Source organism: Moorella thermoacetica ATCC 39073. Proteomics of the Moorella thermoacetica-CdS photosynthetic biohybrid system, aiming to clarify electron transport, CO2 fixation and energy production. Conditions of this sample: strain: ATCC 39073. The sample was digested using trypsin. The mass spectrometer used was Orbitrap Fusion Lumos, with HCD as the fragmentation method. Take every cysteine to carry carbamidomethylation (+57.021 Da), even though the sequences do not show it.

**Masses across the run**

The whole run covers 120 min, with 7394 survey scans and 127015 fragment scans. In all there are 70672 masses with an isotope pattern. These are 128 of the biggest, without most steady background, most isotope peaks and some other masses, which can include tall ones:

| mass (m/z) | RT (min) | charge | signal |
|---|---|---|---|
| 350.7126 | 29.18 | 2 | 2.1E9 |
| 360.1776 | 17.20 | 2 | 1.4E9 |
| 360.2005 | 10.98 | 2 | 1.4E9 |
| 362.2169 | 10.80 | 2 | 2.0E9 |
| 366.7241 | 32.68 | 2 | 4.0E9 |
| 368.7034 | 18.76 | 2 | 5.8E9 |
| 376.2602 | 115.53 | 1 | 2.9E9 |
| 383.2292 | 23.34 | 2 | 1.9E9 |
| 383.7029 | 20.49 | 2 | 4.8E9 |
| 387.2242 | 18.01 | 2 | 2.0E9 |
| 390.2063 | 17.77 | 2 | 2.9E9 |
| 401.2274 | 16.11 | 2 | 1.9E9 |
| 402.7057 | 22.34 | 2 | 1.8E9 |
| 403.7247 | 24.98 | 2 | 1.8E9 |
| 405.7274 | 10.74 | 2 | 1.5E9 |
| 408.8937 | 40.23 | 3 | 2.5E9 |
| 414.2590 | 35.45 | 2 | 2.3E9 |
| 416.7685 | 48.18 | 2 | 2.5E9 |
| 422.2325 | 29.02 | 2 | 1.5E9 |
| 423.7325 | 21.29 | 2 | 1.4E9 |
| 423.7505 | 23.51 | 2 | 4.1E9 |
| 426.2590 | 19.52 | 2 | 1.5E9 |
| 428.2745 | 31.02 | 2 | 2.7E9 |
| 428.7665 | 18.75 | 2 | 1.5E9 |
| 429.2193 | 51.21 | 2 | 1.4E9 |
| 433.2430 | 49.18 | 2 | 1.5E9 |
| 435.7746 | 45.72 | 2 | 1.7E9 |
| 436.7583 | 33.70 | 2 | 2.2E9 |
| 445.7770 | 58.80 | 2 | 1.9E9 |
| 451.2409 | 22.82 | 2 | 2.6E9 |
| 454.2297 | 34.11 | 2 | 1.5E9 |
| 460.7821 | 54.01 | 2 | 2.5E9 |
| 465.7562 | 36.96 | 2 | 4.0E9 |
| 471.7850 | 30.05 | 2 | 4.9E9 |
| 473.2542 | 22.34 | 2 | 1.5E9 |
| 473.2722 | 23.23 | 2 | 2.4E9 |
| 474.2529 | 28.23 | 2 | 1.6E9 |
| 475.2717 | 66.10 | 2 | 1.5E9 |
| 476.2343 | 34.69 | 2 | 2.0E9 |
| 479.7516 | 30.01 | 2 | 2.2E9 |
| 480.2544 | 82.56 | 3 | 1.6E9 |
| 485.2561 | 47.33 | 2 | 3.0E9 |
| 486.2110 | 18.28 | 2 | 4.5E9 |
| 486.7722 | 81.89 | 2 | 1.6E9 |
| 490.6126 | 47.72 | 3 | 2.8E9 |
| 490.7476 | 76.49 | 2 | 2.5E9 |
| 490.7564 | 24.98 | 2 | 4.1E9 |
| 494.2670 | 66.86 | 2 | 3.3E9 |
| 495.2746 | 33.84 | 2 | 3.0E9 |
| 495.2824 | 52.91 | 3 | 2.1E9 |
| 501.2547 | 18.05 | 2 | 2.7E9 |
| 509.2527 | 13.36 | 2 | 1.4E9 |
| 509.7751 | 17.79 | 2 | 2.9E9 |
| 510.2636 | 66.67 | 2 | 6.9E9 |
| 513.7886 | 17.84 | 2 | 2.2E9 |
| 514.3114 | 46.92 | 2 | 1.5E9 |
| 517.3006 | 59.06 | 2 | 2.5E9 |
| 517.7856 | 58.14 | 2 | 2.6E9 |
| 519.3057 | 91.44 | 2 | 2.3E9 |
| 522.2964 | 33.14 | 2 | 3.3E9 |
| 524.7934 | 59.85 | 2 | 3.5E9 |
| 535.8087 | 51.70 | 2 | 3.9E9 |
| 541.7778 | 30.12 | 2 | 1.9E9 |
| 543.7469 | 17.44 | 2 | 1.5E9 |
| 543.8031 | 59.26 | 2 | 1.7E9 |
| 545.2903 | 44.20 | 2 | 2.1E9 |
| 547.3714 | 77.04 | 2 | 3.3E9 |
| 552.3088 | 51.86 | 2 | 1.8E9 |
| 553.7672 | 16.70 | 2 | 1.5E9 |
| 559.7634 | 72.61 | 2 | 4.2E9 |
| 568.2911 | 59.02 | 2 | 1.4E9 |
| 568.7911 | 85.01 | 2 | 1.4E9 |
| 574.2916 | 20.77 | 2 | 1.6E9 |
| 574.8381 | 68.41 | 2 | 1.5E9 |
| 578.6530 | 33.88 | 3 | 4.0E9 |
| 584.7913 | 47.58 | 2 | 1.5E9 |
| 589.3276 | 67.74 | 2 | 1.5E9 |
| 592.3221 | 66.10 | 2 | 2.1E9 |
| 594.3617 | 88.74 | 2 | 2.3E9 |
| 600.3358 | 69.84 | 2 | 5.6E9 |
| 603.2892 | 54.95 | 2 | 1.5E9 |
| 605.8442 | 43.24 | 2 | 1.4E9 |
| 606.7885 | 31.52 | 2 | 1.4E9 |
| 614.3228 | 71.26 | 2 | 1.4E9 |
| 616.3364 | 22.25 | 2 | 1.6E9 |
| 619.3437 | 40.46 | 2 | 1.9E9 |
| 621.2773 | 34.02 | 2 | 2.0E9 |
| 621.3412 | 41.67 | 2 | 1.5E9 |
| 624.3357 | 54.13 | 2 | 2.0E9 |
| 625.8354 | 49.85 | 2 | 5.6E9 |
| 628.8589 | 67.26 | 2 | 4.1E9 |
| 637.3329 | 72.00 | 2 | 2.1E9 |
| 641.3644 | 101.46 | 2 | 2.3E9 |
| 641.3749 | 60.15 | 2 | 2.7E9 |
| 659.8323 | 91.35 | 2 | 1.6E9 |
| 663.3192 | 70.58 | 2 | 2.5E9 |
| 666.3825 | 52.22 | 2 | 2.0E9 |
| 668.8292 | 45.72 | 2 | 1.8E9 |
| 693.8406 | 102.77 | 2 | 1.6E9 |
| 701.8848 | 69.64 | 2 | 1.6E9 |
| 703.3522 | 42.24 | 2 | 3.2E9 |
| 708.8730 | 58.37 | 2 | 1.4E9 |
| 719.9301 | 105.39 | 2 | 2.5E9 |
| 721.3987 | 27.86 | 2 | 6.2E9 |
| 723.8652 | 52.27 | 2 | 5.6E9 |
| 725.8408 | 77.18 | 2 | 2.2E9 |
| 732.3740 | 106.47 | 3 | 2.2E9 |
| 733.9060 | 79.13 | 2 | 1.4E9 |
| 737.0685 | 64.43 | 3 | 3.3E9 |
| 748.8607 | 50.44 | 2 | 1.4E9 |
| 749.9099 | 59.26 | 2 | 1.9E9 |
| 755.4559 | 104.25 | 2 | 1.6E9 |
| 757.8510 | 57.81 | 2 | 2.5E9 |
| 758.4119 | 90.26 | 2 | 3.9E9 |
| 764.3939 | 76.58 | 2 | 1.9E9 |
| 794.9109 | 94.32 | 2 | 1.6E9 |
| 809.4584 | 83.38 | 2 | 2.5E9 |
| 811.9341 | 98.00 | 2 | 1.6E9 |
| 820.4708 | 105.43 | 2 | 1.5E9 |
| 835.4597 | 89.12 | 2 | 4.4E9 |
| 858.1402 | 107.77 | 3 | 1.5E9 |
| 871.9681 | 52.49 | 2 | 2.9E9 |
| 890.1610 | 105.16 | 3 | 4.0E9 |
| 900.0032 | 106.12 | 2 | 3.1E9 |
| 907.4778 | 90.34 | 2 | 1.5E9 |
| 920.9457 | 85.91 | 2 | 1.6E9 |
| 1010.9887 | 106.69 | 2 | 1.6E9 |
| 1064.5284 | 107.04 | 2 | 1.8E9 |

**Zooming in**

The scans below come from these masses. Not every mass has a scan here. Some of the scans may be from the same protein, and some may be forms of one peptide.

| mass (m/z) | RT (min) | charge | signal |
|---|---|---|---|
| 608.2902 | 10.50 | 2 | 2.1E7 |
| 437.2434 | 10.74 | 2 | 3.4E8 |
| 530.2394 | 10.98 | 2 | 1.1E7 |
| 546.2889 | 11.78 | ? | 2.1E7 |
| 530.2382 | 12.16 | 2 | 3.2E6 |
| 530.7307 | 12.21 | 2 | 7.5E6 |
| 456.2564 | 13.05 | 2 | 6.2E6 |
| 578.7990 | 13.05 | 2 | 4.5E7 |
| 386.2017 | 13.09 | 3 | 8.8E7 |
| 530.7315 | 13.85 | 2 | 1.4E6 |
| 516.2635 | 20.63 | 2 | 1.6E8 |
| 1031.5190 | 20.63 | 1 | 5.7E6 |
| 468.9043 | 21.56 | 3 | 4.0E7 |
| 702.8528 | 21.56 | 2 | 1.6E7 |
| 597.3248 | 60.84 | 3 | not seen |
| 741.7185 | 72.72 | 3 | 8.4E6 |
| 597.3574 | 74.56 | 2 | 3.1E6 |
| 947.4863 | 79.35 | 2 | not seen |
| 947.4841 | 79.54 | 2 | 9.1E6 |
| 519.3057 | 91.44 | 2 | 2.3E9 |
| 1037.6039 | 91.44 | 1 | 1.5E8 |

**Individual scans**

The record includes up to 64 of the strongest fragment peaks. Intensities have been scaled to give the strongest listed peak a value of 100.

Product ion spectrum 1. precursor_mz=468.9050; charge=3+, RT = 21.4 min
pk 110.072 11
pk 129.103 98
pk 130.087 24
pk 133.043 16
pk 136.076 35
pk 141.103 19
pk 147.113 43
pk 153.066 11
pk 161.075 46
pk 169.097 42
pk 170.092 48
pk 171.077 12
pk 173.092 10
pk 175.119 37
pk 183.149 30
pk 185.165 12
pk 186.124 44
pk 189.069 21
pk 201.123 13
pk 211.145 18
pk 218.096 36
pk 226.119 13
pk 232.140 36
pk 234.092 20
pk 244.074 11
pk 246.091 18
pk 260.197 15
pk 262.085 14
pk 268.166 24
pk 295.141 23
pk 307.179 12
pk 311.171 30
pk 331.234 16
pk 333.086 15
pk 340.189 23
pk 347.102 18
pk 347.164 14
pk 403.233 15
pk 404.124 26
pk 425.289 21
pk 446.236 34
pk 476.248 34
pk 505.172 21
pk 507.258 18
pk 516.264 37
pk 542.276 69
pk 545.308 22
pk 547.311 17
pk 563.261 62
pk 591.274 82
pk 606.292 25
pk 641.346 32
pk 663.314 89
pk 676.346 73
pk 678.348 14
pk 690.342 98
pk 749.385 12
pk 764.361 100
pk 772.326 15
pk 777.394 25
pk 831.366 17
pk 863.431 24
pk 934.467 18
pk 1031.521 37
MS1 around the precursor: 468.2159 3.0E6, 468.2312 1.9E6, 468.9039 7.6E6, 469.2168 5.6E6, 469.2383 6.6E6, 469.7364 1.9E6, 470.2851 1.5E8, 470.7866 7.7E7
First choice: GMGKPAVTGCDAIK
How sure: confident, 99%
Source protein: Pyruvate, phosphate dikinase (Moth_0607, Q2RKV2)
Fragment annotation: 764.361 -> y_7, 129.103 -> y_1-H2O, 663.314 -> y_6, 542.276 -> b_6, 161.075 -> a_2, 147.113 -> y_1, 516.264 -> y_10++, 1031.521 -> y_10, 218.096 -> a_3, 641.346 -> b_7, 404.124 -> internal GCDA, 606.292 -> y_5, 268.166 -> internal PAV, 863.431 -> y_8, 130.087 -> y_1-NH3, 189.069 -> b_2, 347.102 -> internal CDA, 934.467 -> y_9, 246.091 -> b_3, 507.258 -> y_10-H2O++, 133.043 -> imm. C(cam), 331.234 -> y_3, 260.197 -> y_2, 333.086 -> internal GCD
Probably mixed in: CTLCVER/2 at m/z 469.22, with 175.119 -> y_1, 262.085 -> b_2, 403.233 -> y_3, 563.261 -> y_4, 676.346 -> y_5, 777.394 -> y_6

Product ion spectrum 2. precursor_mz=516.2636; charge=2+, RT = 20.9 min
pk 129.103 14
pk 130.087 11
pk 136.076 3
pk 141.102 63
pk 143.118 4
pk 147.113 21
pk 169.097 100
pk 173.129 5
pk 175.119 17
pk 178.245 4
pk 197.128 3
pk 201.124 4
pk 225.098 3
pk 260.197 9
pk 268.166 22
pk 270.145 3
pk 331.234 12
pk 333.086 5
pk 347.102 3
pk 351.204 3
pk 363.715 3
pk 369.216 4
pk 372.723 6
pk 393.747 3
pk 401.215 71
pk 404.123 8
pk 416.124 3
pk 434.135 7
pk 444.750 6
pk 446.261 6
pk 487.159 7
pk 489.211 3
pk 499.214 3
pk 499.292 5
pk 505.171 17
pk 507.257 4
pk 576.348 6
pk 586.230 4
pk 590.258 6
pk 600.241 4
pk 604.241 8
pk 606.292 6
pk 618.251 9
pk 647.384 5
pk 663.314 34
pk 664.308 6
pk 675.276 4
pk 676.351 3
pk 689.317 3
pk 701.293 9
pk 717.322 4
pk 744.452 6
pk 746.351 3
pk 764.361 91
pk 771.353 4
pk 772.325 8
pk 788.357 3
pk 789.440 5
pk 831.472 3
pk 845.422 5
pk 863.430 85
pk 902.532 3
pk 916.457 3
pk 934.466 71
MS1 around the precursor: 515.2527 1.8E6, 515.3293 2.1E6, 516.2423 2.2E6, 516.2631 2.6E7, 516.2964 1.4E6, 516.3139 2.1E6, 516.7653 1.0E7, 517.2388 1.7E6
Relative to scan 1, the neutral mass is about 373.18 Da lighter. The peaks in common include that scan's y_1, y_2, y_3, y_5, y_6, y_7, y_8 and y_9. Moved by the same mass: that scan's b_6 to 169.097 (b_2 here), b_7 to 268.166 (b_3 here).
First choice: PAVTGCDAIK
How sure: confident, 99%
Source protein: Pyruvate, phosphate dikinase (Moth_0607, Q2RKV2)
Fragment annotation: 169.097 -> b_2, 764.361 -> y_7, 863.430 -> y_8, 934.466 -> y_9, 141.102 -> a_2, 663.314 -> y_6, 268.166 -> b_3, 147.113 -> y_1, 129.103 -> y_1-H2O, 331.234 -> y_3, 130.087 -> y_1-NH3, 260.197 -> y_2, 701.293 -> b_7, 772.325 -> b_8, 404.123 -> internal GCDA, 434.135 -> internal TGCD, 606.292 -> y_5, 446.261 -> y_4, 333.086 -> internal GCD, 173.129 -> internal VT-CO, 845.422 -> y_8-H2O, 201.124 -> internal VT, 369.216 -> b_4, 507.257 -> p-H2O++, 347.102 -> internal CDA, 746.351 -> y_7-H2O, 351.204 -> b_4-H2O, 916.457 -> y_9-H2O

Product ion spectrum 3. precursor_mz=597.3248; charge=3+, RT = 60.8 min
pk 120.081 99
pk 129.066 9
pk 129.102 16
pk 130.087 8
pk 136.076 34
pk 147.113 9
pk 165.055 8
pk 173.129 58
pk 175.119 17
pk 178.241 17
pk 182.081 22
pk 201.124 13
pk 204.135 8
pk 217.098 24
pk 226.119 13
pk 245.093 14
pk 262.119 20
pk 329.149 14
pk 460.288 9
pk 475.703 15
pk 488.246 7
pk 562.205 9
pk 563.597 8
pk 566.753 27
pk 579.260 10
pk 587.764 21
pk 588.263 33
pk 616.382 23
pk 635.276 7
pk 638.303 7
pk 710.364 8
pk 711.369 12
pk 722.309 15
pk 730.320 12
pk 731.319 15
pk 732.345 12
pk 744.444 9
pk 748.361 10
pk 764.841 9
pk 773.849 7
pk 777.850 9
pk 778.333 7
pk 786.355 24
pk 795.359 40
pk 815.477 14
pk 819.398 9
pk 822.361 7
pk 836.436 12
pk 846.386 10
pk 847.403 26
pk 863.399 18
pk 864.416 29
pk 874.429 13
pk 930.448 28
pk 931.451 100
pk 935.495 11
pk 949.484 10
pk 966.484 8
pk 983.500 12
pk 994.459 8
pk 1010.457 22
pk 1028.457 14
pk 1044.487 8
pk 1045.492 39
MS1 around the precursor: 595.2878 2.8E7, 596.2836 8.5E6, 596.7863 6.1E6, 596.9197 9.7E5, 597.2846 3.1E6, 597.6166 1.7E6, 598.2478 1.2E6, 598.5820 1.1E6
First choice: PDDIHGIVQAQGVLTAR
How sure: probable, 90%
Source protein: Pyruvate, phosphate dikinase (Moth_0607, Q2RKV2)
Fragment annotation: 616.382 -> y_6, 175.119 -> y_1, 815.477 -> y_8, 748.361 -> b_7, 744.444 -> y_7, 460.288 -> y_4, 635.276 -> b_6, 488.246 -> b_9++

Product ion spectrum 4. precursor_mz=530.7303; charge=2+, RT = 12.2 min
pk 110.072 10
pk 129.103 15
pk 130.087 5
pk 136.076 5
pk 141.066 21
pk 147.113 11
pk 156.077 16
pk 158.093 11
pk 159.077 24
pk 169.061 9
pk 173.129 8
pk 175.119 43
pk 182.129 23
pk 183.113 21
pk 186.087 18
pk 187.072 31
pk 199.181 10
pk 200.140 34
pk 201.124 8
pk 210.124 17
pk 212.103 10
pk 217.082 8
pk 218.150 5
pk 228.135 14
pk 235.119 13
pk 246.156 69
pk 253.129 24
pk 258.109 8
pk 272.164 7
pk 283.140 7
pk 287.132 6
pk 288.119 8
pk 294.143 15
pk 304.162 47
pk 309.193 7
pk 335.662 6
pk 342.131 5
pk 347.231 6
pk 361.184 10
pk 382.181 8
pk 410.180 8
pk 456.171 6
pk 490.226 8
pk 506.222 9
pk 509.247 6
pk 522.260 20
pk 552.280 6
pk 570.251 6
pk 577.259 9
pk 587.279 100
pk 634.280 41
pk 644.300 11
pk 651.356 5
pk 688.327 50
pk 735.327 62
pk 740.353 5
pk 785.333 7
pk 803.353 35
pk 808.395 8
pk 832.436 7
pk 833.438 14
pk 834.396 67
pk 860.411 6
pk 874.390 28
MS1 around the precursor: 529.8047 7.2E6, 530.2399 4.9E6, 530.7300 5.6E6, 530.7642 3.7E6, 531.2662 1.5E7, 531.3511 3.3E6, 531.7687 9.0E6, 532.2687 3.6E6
First choice: AN[Deamidated]ADTPEDAR
How sure: confident, 98%
Source protein: Pyruvate, phosphate dikinase (Moth_0607, Q2RKV2)
Fragment annotation: 587.279 -> y_5, 246.156 -> y_2, 688.327 -> y_6, 175.119 -> y_1, 803.353 -> y_7, 187.072 -> b_2, 874.390 -> y_8, 159.077 -> a_2, 294.143 -> y_5++, 158.093 -> y_1-NH3, 361.184 -> y_3, 169.061 -> b_2-H2O, 217.082 -> internal DT, 258.109 -> b_3, 490.226 -> y_4, 288.119 -> internal ADT, 456.171 -> b_5-H2O, 570.251 -> y_5-NH3, 335.662 -> y_6-H2O++, 342.131 -> internal PED

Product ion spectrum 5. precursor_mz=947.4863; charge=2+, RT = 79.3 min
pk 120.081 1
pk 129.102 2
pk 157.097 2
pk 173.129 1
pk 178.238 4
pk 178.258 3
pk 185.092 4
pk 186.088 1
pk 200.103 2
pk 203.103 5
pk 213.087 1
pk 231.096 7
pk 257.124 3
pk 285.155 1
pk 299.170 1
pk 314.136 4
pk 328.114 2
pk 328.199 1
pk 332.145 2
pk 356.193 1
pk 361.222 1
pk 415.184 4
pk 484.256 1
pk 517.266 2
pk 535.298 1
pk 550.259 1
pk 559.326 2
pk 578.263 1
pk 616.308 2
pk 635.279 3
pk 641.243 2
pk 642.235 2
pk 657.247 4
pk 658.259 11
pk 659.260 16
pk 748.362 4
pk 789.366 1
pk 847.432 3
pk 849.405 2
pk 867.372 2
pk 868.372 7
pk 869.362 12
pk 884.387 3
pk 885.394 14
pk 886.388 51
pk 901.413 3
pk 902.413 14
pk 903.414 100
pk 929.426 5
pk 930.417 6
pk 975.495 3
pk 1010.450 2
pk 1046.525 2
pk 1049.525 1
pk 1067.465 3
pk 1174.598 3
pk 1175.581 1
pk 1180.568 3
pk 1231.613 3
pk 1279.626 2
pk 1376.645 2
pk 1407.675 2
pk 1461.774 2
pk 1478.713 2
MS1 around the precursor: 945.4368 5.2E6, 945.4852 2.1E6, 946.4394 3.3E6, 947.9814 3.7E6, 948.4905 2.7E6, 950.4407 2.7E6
First choice: TETTPDDIHGIVQAQGVL
How sure: probable, 90%
Source protein: Pyruvate, phosphate dikinase (Moth_0607, Q2RKV2)
Fragment annotation: 231.096 -> b_2, 203.103 -> a_2, 415.184 -> b_4-H2O, 314.136 -> b_3-H2O, 1067.465 -> b_10, 332.145 -> b_3, 1407.675 -> b_13, 1279.626 -> b_12, 1478.713 -> b_14, 1010.450 -> b_9, 559.326 -> y_11-NH3++, 1461.774 -> y_14, 213.087 -> b_2-H2O

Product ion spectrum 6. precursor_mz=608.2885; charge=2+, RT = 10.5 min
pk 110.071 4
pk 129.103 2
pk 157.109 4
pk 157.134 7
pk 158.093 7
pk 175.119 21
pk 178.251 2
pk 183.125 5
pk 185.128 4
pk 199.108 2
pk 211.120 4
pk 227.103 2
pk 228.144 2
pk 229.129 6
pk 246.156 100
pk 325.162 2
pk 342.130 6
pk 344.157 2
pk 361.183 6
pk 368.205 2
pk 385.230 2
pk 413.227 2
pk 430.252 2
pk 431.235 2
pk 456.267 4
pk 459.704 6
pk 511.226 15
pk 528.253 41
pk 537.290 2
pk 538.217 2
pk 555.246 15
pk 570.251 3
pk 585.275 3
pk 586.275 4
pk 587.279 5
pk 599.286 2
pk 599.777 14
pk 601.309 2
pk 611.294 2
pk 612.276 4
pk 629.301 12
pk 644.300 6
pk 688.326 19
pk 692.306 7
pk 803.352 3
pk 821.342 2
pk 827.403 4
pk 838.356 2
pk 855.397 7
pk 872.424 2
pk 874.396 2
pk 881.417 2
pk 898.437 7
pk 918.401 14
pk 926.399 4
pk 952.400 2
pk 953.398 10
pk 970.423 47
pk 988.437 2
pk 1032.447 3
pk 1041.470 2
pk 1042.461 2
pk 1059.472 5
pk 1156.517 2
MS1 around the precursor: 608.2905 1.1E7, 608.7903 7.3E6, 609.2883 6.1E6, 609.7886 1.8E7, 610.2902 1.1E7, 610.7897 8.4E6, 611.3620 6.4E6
Against scan 4, the neutral mass is about 155.12 Da heavier. The peaks in common include that scan's y_1, y_2, y_3, y_5, y_6, y_7 and y_8. Moved by the same mass: that scan's b_3 to 413.227 (b_4 here).
First choice: RANADTPEDAR
How sure: confident, 99%
Source protein: Pyruvate, phosphate dikinase (Moth_0607, Q2RKV2)
Fragment annotation: 246.156 -> y_2, 970.423 -> b_9, 528.253 -> b_5, 175.119 -> y_1, 688.326 -> y_6, 511.226 -> b_5-NH3, 599.777 -> p-NH3++, 629.301 -> b_6, 953.398 -> b_9-NH3, 158.093 -> y_1-NH3, 855.397 -> b_8, 229.129 -> y_2-NH3, 342.130 -> internal PED, 361.183 -> y_3, 587.279 -> y_5, 1059.472 -> y_10, 211.120 -> b_2-NH3, 827.403 -> a_8, 612.276 -> b_6-NH3, 157.109 -> y_1-H2O, 570.251 -> y_5-NH3, 803.352 -> y_7, 227.103 -> internal PE, 413.227 -> b_4, 611.294 -> b_6-H2O, 601.309 -> a_6, 988.437 -> y_9, 599.286 -> p-H2O++, 874.396 -> y_8, 228.144 -> b_2, 1041.470 -> b_10, 344.157 -> y_3-NH3, 325.162 -> b_3-NH3, 385.230 -> a_4, 199.108 -> internal TP

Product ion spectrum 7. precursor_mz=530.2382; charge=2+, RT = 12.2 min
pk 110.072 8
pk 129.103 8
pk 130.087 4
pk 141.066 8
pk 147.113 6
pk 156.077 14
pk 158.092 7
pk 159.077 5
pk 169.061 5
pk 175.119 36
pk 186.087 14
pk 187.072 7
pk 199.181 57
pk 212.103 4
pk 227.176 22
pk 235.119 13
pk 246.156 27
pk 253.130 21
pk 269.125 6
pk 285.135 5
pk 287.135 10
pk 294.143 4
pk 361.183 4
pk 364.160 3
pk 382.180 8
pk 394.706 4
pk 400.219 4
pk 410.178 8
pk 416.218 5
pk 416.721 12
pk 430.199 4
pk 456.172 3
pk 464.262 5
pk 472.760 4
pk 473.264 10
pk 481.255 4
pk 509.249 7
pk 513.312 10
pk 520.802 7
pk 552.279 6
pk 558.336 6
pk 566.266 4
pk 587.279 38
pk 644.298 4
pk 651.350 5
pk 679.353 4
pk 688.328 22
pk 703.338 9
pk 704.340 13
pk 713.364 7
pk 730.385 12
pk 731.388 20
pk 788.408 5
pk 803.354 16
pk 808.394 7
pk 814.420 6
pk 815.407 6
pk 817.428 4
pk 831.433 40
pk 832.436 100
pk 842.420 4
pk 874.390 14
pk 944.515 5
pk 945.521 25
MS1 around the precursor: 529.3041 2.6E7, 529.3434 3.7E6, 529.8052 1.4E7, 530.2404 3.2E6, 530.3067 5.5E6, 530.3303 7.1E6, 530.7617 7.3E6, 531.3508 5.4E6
Against scan 4, the neutral mass is about 0.98 Da lighter. Recurring here: scan 4's y_1, y_2, y_3, y_5, y_5++, y_6, y_7 and y_8. Moved by the same mass: scan 4's b_2 to 186.087.
First choice: ANADTPEDAR
How sure: confident, 99%
Source protein: Pyruvate, phosphate dikinase (Moth_0607, Q2RKV2)
Fragment annotation: 587.279 -> y_5, 175.119 -> y_1, 246.156 -> y_2, 688.328 -> y_6, 803.354 -> y_7, 186.087 -> b_2, 874.390 -> y_8, 158.092 -> a_2, 169.061 -> b_2-NH3, 285.135 -> y_5-H2O++, 361.183 -> y_3, 294.143 -> y_5++, 456.172 -> b_5-NH3

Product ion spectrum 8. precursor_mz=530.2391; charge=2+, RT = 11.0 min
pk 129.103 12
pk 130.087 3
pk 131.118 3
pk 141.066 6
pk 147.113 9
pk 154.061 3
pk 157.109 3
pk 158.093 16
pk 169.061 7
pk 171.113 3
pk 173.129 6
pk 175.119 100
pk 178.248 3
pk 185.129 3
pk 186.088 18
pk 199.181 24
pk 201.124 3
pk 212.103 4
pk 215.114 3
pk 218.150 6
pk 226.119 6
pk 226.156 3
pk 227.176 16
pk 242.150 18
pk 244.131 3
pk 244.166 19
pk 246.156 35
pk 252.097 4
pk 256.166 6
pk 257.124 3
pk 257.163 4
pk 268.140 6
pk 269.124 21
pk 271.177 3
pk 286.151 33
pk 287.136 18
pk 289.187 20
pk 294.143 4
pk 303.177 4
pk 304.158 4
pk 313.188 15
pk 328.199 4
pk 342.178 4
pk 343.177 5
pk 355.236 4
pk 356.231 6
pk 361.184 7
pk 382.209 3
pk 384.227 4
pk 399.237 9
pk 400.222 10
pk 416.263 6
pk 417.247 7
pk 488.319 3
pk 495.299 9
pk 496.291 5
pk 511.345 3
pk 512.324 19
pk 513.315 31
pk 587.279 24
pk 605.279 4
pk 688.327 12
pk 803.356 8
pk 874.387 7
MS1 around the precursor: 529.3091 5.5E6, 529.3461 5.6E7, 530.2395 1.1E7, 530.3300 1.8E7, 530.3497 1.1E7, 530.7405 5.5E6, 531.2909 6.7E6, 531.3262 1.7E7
Same precursor as scan 7. Recurring here: that scan's y_1, y_2, y_3, y_5, y_5++, y_6, y_7 and y_8.
First choice: ANADTPEDAR
How sure: confident, 99%
Source protein: Pyruvate, phosphate dikinase (Moth_0607, Q2RKV2)
Fragment annotation: 175.119 -> y_1, 246.156 -> y_2, 587.279 -> y_5, 186.088 -> b_2, 158.093 -> a_2, 688.327 -> y_6, 803.356 -> y_7, 874.387 -> y_8, 169.061 -> b_2-NH3, 361.184 -> y_3, 343.177 -> y_3-H2O, 294.143 -> y_5++, 157.109 -> y_1-H2O, 257.124 -> b_3

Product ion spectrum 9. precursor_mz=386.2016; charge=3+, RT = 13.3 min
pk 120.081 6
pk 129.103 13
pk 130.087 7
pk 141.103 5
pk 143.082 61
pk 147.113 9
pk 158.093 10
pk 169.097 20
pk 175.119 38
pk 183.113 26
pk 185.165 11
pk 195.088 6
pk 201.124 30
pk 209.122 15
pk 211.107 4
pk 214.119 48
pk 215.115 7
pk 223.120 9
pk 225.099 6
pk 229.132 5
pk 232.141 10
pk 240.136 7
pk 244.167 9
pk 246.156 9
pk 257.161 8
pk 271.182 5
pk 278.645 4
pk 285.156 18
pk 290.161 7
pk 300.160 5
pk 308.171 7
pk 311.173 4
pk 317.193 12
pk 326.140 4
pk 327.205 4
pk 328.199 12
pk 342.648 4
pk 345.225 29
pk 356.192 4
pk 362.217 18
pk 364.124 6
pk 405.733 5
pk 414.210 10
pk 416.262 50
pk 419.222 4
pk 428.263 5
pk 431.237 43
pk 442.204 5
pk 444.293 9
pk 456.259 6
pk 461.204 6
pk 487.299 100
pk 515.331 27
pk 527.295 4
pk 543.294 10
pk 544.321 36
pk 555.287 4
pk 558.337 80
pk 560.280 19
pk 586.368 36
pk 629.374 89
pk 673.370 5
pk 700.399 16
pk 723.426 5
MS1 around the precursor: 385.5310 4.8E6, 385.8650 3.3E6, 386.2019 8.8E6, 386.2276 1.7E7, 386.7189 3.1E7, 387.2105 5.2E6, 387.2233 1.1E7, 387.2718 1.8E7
First choice: GGMTSHAAVVAR
How sure: confident, 99%
Source protein: Pyruvate, phosphate dikinase (Moth_0607, Q2RKV2)
Fragment annotation: 175.119 -> y_1, 586.368 -> y_6, 345.225 -> y_3, 515.331 -> y_5, 362.217 -> y_7++, 328.199 -> y_3-NH3, 158.093 -> y_1-NH3, 246.156 -> y_2, 444.293 -> y_4, 456.259 -> y_9++, 405.733 -> y_8++, 229.132 -> y_2-NH3, 723.426 -> y_7

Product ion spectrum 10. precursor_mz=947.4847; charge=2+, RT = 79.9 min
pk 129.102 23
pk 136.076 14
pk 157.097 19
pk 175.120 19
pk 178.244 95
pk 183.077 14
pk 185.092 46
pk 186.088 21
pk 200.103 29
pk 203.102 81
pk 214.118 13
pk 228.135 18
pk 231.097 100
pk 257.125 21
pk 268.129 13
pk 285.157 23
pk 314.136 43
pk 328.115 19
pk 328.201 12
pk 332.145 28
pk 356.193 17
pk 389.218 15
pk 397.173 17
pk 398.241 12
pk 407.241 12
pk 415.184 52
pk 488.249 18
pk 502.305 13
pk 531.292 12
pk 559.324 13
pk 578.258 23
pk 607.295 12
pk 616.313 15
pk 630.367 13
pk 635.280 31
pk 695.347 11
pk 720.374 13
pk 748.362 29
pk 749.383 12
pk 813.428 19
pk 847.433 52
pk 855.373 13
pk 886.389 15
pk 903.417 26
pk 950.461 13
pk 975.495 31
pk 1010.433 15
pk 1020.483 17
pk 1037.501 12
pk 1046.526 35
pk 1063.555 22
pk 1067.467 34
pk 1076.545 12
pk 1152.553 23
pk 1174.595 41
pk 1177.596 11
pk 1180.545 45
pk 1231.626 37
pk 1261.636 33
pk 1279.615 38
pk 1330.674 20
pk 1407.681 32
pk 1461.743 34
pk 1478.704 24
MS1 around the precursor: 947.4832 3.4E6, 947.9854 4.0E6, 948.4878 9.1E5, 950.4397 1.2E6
The same precursor as scan 5. The peaks in common include scan 5's b_2, b_3, b_9, b_10, b_12, b_13, b_14 and y_14.
First choice: TETTPDDIHGIVQAQGVL
How sure: confident, 99%
Source protein: Pyruvate, phosphate dikinase (Moth_0607, Q2RKV2)
Fragment annotation: 231.097 -> b_2, 203.102 -> a_2, 415.184 -> b_4-H2O, 1180.545 -> b_11, 314.136 -> b_3-H2O, 1279.615 -> b_12, 1461.743 -> y_14, 1067.467 -> b_10, 1407.681 -> b_13, 635.280 -> internal PDDIHG, 332.145 -> b_3, 1478.704 -> b_14, 578.258 -> internal PDDIH, 285.157 -> internal QGV, 1152.553 -> a_11, 257.125 -> internal AQG, 328.115 -> internal PDD, 356.193 -> internal AQGV, 1010.433 -> b_9, 855.373 -> b_8-H2O, 559.324 -> y_11-NH3++, 407.241 -> internal HGIV, 398.241 -> y_4-H2O, 695.347 -> b_13-H2O++

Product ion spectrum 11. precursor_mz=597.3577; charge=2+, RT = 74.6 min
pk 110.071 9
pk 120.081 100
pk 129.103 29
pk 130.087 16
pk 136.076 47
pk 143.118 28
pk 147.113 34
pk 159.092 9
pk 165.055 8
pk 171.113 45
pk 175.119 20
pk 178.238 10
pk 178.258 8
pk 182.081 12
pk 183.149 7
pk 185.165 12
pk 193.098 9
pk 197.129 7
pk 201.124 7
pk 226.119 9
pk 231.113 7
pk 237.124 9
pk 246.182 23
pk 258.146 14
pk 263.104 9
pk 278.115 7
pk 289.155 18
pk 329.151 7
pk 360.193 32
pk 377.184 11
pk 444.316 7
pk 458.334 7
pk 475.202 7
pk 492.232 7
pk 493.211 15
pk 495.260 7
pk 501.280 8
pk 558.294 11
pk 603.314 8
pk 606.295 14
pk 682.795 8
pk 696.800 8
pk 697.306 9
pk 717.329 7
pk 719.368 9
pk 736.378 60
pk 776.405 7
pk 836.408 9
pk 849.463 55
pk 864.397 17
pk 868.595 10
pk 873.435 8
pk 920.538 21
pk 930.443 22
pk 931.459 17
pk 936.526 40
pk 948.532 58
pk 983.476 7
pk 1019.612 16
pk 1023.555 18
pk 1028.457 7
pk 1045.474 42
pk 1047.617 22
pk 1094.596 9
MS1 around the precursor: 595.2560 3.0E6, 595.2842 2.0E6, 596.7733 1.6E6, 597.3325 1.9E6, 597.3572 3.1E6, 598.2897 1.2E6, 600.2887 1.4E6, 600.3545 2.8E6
First choice: RFFIGDLVVK
How sure: probable, 90%
Source protein: Pyruvate, phosphate dikinase (Moth_0607, Q2RKV2)
Fragment annotation: 120.081 -> imm. F, 736.378 -> b_6, 948.532 -> b_8, 849.463 -> b_7, 147.113 -> y_1, 129.103 -> y_1-H2O, 246.182 -> y_2, 920.538 -> a_8, 130.087 -> y_1-NH3, 458.334 -> y_4

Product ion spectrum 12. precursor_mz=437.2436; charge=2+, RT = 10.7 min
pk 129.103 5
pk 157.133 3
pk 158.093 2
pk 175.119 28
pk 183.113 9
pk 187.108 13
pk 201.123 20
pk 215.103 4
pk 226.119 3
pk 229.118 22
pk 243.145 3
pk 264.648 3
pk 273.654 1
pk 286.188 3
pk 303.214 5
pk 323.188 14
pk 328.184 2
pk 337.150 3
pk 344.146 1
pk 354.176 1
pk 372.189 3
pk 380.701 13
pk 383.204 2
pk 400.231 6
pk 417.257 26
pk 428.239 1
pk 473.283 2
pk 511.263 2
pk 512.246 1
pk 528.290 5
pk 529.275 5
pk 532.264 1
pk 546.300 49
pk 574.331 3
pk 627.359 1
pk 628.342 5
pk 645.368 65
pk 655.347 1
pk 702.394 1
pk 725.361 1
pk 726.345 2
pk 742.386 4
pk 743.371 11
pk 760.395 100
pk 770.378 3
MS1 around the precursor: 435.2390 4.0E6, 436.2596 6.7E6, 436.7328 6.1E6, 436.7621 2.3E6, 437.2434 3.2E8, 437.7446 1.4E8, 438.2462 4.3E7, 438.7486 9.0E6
First choice: IDVENKR
How sure: confident, 99%
Source protein: Pyruvate, phosphate dikinase (Moth_0607, Q2RKV2)
Fragment annotation: 760.395 -> y_6, 645.368 -> y_5, 546.300 -> y_4, 175.119 -> y_1, 417.257 -> y_3, 229.118 -> b_2, 201.123 -> a_2, 323.188 -> y_5++, 187.108 -> internal DV-CO, 380.701 -> y_6++, 743.371 -> y_6-NH3, 400.231 -> y_3-NH3, 303.214 -> y_2, 628.342 -> y_5-NH3, 528.290 -> y_4-H2O, 529.275 -> y_4-NH3, 742.386 -> y_6-H2O, 215.103 -> internal DV, 243.145 -> internal NK, 286.188 -> y_2-NH3, 372.189 -> y_6-NH3++, 264.648 -> y_4-H2O++, 158.093 -> y_1-NH3, 328.184 -> b_3, 344.146 -> internal DVE, 627.359 -> y_5-H2O, 273.654 -> y_4++, 428.239 -> p-H2O++

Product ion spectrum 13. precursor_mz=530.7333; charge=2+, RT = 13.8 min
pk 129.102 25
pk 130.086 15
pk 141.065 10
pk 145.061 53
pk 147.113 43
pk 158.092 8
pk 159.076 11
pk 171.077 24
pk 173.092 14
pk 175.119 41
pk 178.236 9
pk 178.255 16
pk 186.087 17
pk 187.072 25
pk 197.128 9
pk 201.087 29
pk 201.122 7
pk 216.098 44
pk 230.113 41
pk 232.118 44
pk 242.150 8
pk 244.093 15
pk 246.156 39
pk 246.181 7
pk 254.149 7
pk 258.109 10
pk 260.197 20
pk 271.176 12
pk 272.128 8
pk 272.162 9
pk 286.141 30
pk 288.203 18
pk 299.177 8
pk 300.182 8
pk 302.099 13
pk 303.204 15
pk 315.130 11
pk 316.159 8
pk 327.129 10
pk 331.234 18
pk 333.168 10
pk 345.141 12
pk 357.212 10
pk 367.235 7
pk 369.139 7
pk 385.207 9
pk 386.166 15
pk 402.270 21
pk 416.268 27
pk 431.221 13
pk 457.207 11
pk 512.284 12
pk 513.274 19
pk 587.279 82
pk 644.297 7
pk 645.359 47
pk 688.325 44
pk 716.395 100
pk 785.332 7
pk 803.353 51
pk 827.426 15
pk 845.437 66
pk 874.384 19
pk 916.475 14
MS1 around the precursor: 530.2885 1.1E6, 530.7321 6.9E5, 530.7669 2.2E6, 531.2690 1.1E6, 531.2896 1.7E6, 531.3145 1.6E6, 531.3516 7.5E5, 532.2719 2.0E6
The same precursor as scan 4, but 2 min later. Recurring here: that scan's b_2, b_3, y_1, y_2, y_5, y_6, y_7 and y_8.
First choice: AN[Deamidated]ADTPEDAR
How sure: confident, 98%
Source protein: Pyruvate, phosphate dikinase (Moth_0607, Q2RKV2)
Fragment annotation: 587.279 -> y_5, 803.353 -> y_7, 688.325 -> y_6, 230.113 -> a_3, 175.119 -> y_1, 246.156 -> y_2, 187.072 -> b_2, 874.384 -> y_8, 302.099 -> internal N[Deamidated]AD, 159.076 -> a_2, 258.109 -> b_3, 158.092 -> y_1-NH3

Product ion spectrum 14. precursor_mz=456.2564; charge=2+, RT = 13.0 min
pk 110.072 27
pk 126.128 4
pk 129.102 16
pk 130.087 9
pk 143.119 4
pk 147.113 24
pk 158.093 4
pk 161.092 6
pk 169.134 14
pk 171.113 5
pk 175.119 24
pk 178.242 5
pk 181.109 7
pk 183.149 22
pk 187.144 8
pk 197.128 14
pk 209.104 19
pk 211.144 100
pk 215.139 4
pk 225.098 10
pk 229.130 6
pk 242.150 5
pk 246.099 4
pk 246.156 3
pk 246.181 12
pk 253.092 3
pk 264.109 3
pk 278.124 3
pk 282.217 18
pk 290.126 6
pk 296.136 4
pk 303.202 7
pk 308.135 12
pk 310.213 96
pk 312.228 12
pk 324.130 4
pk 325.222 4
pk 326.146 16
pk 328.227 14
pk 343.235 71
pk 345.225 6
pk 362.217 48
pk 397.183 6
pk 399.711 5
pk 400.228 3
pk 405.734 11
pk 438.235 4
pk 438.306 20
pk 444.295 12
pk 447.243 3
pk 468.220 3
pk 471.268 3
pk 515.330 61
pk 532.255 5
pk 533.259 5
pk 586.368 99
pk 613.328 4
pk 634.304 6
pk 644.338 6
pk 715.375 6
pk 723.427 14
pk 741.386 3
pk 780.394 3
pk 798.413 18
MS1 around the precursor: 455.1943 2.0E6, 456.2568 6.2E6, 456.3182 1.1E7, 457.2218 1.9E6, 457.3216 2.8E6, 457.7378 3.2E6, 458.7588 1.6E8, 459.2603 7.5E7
Relative to scan 9, this peptide measures about 245.08 Da lighter. The peaks in common include that scan's y_2, y_3, y_4, y_5, y_6, y_7, y_7++ and y_8++.
First choice: TSHAAVVAR
How sure: confident, 99%
Source protein: Pyruvate, phosphate dikinase (Moth_0607, Q2RKV2)
Fragment annotation: 586.368 -> y_6, 515.330 -> y_5, 362.217 -> y_7++, 110.072 -> imm. H, 175.119 -> y_1, 326.146 -> b_3, 723.427 -> y_7, 444.295 -> y_4, 308.135 -> b_3-H2O, 405.734 -> y_8++, 345.225 -> y_3, 229.130 -> y_2-NH3, 397.183 -> b_4, 161.092 -> a_2, 242.150 -> internal AAV, 296.136 -> internal SHA, 158.093 -> y_1-NH3, 246.156 -> y_2, 468.220 -> b_5, 278.124 -> internal SHA-H2O

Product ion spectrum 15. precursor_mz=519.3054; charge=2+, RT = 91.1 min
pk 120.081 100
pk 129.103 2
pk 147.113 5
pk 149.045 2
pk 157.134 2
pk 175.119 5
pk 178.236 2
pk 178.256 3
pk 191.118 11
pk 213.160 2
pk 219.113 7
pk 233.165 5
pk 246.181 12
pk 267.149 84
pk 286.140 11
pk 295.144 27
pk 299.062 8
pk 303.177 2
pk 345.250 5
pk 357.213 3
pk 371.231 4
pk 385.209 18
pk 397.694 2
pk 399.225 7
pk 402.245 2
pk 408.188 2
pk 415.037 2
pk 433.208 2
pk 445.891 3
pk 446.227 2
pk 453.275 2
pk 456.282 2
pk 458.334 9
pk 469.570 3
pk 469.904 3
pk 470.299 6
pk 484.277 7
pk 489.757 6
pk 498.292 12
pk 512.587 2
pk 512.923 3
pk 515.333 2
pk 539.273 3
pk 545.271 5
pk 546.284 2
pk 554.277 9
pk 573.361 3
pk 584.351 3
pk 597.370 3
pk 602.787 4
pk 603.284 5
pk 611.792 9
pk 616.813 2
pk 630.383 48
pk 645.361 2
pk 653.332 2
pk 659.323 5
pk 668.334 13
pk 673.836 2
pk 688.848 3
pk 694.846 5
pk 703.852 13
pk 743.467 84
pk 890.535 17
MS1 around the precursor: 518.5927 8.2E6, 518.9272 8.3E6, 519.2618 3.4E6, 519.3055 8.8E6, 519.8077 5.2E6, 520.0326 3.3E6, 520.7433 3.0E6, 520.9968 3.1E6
Against scan 11, the neutral mass is about 156.10 Da lighter. The peaks in common include scan 11's y_1, y_2 and y_4.
First choice: FFIGDLVVK
How sure: confident, 99%
Source protein: Pyruvate, phosphate dikinase (Moth_0607, Q2RKV2)
Fragment annotation: 120.081 -> imm. F, 267.149 -> a_2, 743.467 -> y_7, 630.383 -> y_6, 295.144 -> b_2, 385.209 -> internal GDLV, 890.535 -> y_8, 246.181 -> y_2, 286.140 -> internal IGD, 458.334 -> y_4, 399.225 -> internal IGDL, 345.250 -> y_3, 147.113 -> y_1, 573.361 -> y_5, 213.160 -> internal LV, 129.103 -> y_1-H2O, 433.208 -> internal FIGD

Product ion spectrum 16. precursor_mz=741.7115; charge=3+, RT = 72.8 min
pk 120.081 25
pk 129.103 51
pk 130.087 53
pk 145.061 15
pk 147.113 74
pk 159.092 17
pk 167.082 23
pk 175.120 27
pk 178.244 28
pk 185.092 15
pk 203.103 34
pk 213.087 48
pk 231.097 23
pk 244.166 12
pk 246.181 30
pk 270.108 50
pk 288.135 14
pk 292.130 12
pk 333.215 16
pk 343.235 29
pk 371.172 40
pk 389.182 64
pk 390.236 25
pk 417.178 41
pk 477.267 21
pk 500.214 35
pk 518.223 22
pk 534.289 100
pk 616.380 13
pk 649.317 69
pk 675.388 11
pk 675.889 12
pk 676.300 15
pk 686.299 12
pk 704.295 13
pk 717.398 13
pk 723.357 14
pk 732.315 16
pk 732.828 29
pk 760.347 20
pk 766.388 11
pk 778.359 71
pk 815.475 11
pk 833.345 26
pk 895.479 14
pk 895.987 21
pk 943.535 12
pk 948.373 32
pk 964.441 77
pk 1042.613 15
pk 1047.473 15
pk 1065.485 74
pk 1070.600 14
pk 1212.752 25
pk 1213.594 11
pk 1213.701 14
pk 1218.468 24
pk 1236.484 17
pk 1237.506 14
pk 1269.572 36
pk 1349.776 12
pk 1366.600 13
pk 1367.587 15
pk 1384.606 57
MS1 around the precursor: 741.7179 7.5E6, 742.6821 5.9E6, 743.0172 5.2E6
First choice: TETTPDDIHGIVQAQGVLTAR selected as M+1
How sure: possible, 45%
Source protein: Pyruvate, phosphate dikinase (Moth_0607, Q2RKV2), if the peptide is right
Fragment annotation: 213.087 -> b_2-H2O, 203.103 -> a_2, 175.120 -> y_1, 231.097 -> b_2, 895.987 -> y_17++ 13C, 1042.613 -> y_10, 895.479 -> y_17++, 616.380 -> y_6, 943.535 -> y_9, 675.889 -> y_13++ 13C, 1349.776 -> y_13, 675.388 -> y_13++, 815.475 -> y_8

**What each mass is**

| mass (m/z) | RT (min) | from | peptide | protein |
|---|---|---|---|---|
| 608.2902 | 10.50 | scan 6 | RANADTPEDAR | Pyruvate, phosphate dikinase (Q2RKV2) |
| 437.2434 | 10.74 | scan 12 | IDVENKR | Pyruvate, phosphate dikinase (Q2RKV2) |
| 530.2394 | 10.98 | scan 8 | ANADTPEDAR | Pyruvate, phosphate dikinase (Q2RKV2) |
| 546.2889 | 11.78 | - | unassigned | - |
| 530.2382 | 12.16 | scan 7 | ANADTPEDAR | Pyruvate, phosphate dikinase (Q2RKV2) |
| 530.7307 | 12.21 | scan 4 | AN[Deamidated]ADTPEDAR | Pyruvate, phosphate dikinase (Q2RKV2) |
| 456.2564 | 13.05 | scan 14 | TSHAAVVAR | Pyruvate, phosphate dikinase (Q2RKV2) |
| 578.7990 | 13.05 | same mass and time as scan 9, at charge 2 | GGMTSHAAVVAR | Pyruvate, phosphate dikinase (Q2RKV2) |
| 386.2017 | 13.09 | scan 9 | GGMTSHAAVVAR | Pyruvate, phosphate dikinase (Q2RKV2) |
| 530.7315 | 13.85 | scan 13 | AN[Deamidated]ADTPEDAR | Pyruvate, phosphate dikinase (Q2RKV2) |
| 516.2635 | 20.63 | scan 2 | PAVTGCDAIK | Pyruvate, phosphate dikinase (Q2RKV2) |
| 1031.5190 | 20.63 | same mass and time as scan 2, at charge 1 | PAVTGCDAIK | Pyruvate, phosphate dikinase (Q2RKV2) |
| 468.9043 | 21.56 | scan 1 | GMGKPAVTGCDAIK | Pyruvate, phosphate dikinase (Q2RKV2) |
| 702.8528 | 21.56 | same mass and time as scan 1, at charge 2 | GMGKPAVTGCDAIK | Pyruvate, phosphate dikinase (Q2RKV2) |
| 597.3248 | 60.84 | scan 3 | PDDIHGIVQAQGVLTAR | Pyruvate, phosphate dikinase (Q2RKV2) |
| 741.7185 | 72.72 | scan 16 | TETTPDDIHGIVQAQGVLTAR selected as M+1 (only a guess) | Pyruvate, phosphate dikinase (Q2RKV2), if the peptide is right |
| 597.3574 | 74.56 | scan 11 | RFFIGDLVVK | Pyruvate, phosphate dikinase (Q2RKV2) |
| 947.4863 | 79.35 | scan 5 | TETTPDDIHGIVQAQGVL | Pyruvate, phosphate dikinase (Q2RKV2) |
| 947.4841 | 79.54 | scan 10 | TETTPDDIHGIVQAQGVL | Pyruvate, phosphate dikinase (Q2RKV2) |
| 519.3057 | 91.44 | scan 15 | FFIGDLVVK | Pyruvate, phosphate dikinase (Q2RKV2) |
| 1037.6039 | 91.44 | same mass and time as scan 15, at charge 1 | FFIGDLVVK | Pyruvate, phosphate dikinase (Q2RKV2) |

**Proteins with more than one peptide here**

- Scans 1, 2, 3, 4, 5, 6, 7, 8, 9, 10, 11, 12, 13, 14 and 15: 11 peptides of Pyruvate, phosphate dikinase (Moth_0607, Q2RKV2). These scans cover residues 428-490 and 536-546 of its 884 residues. Scan 16 may belong here too.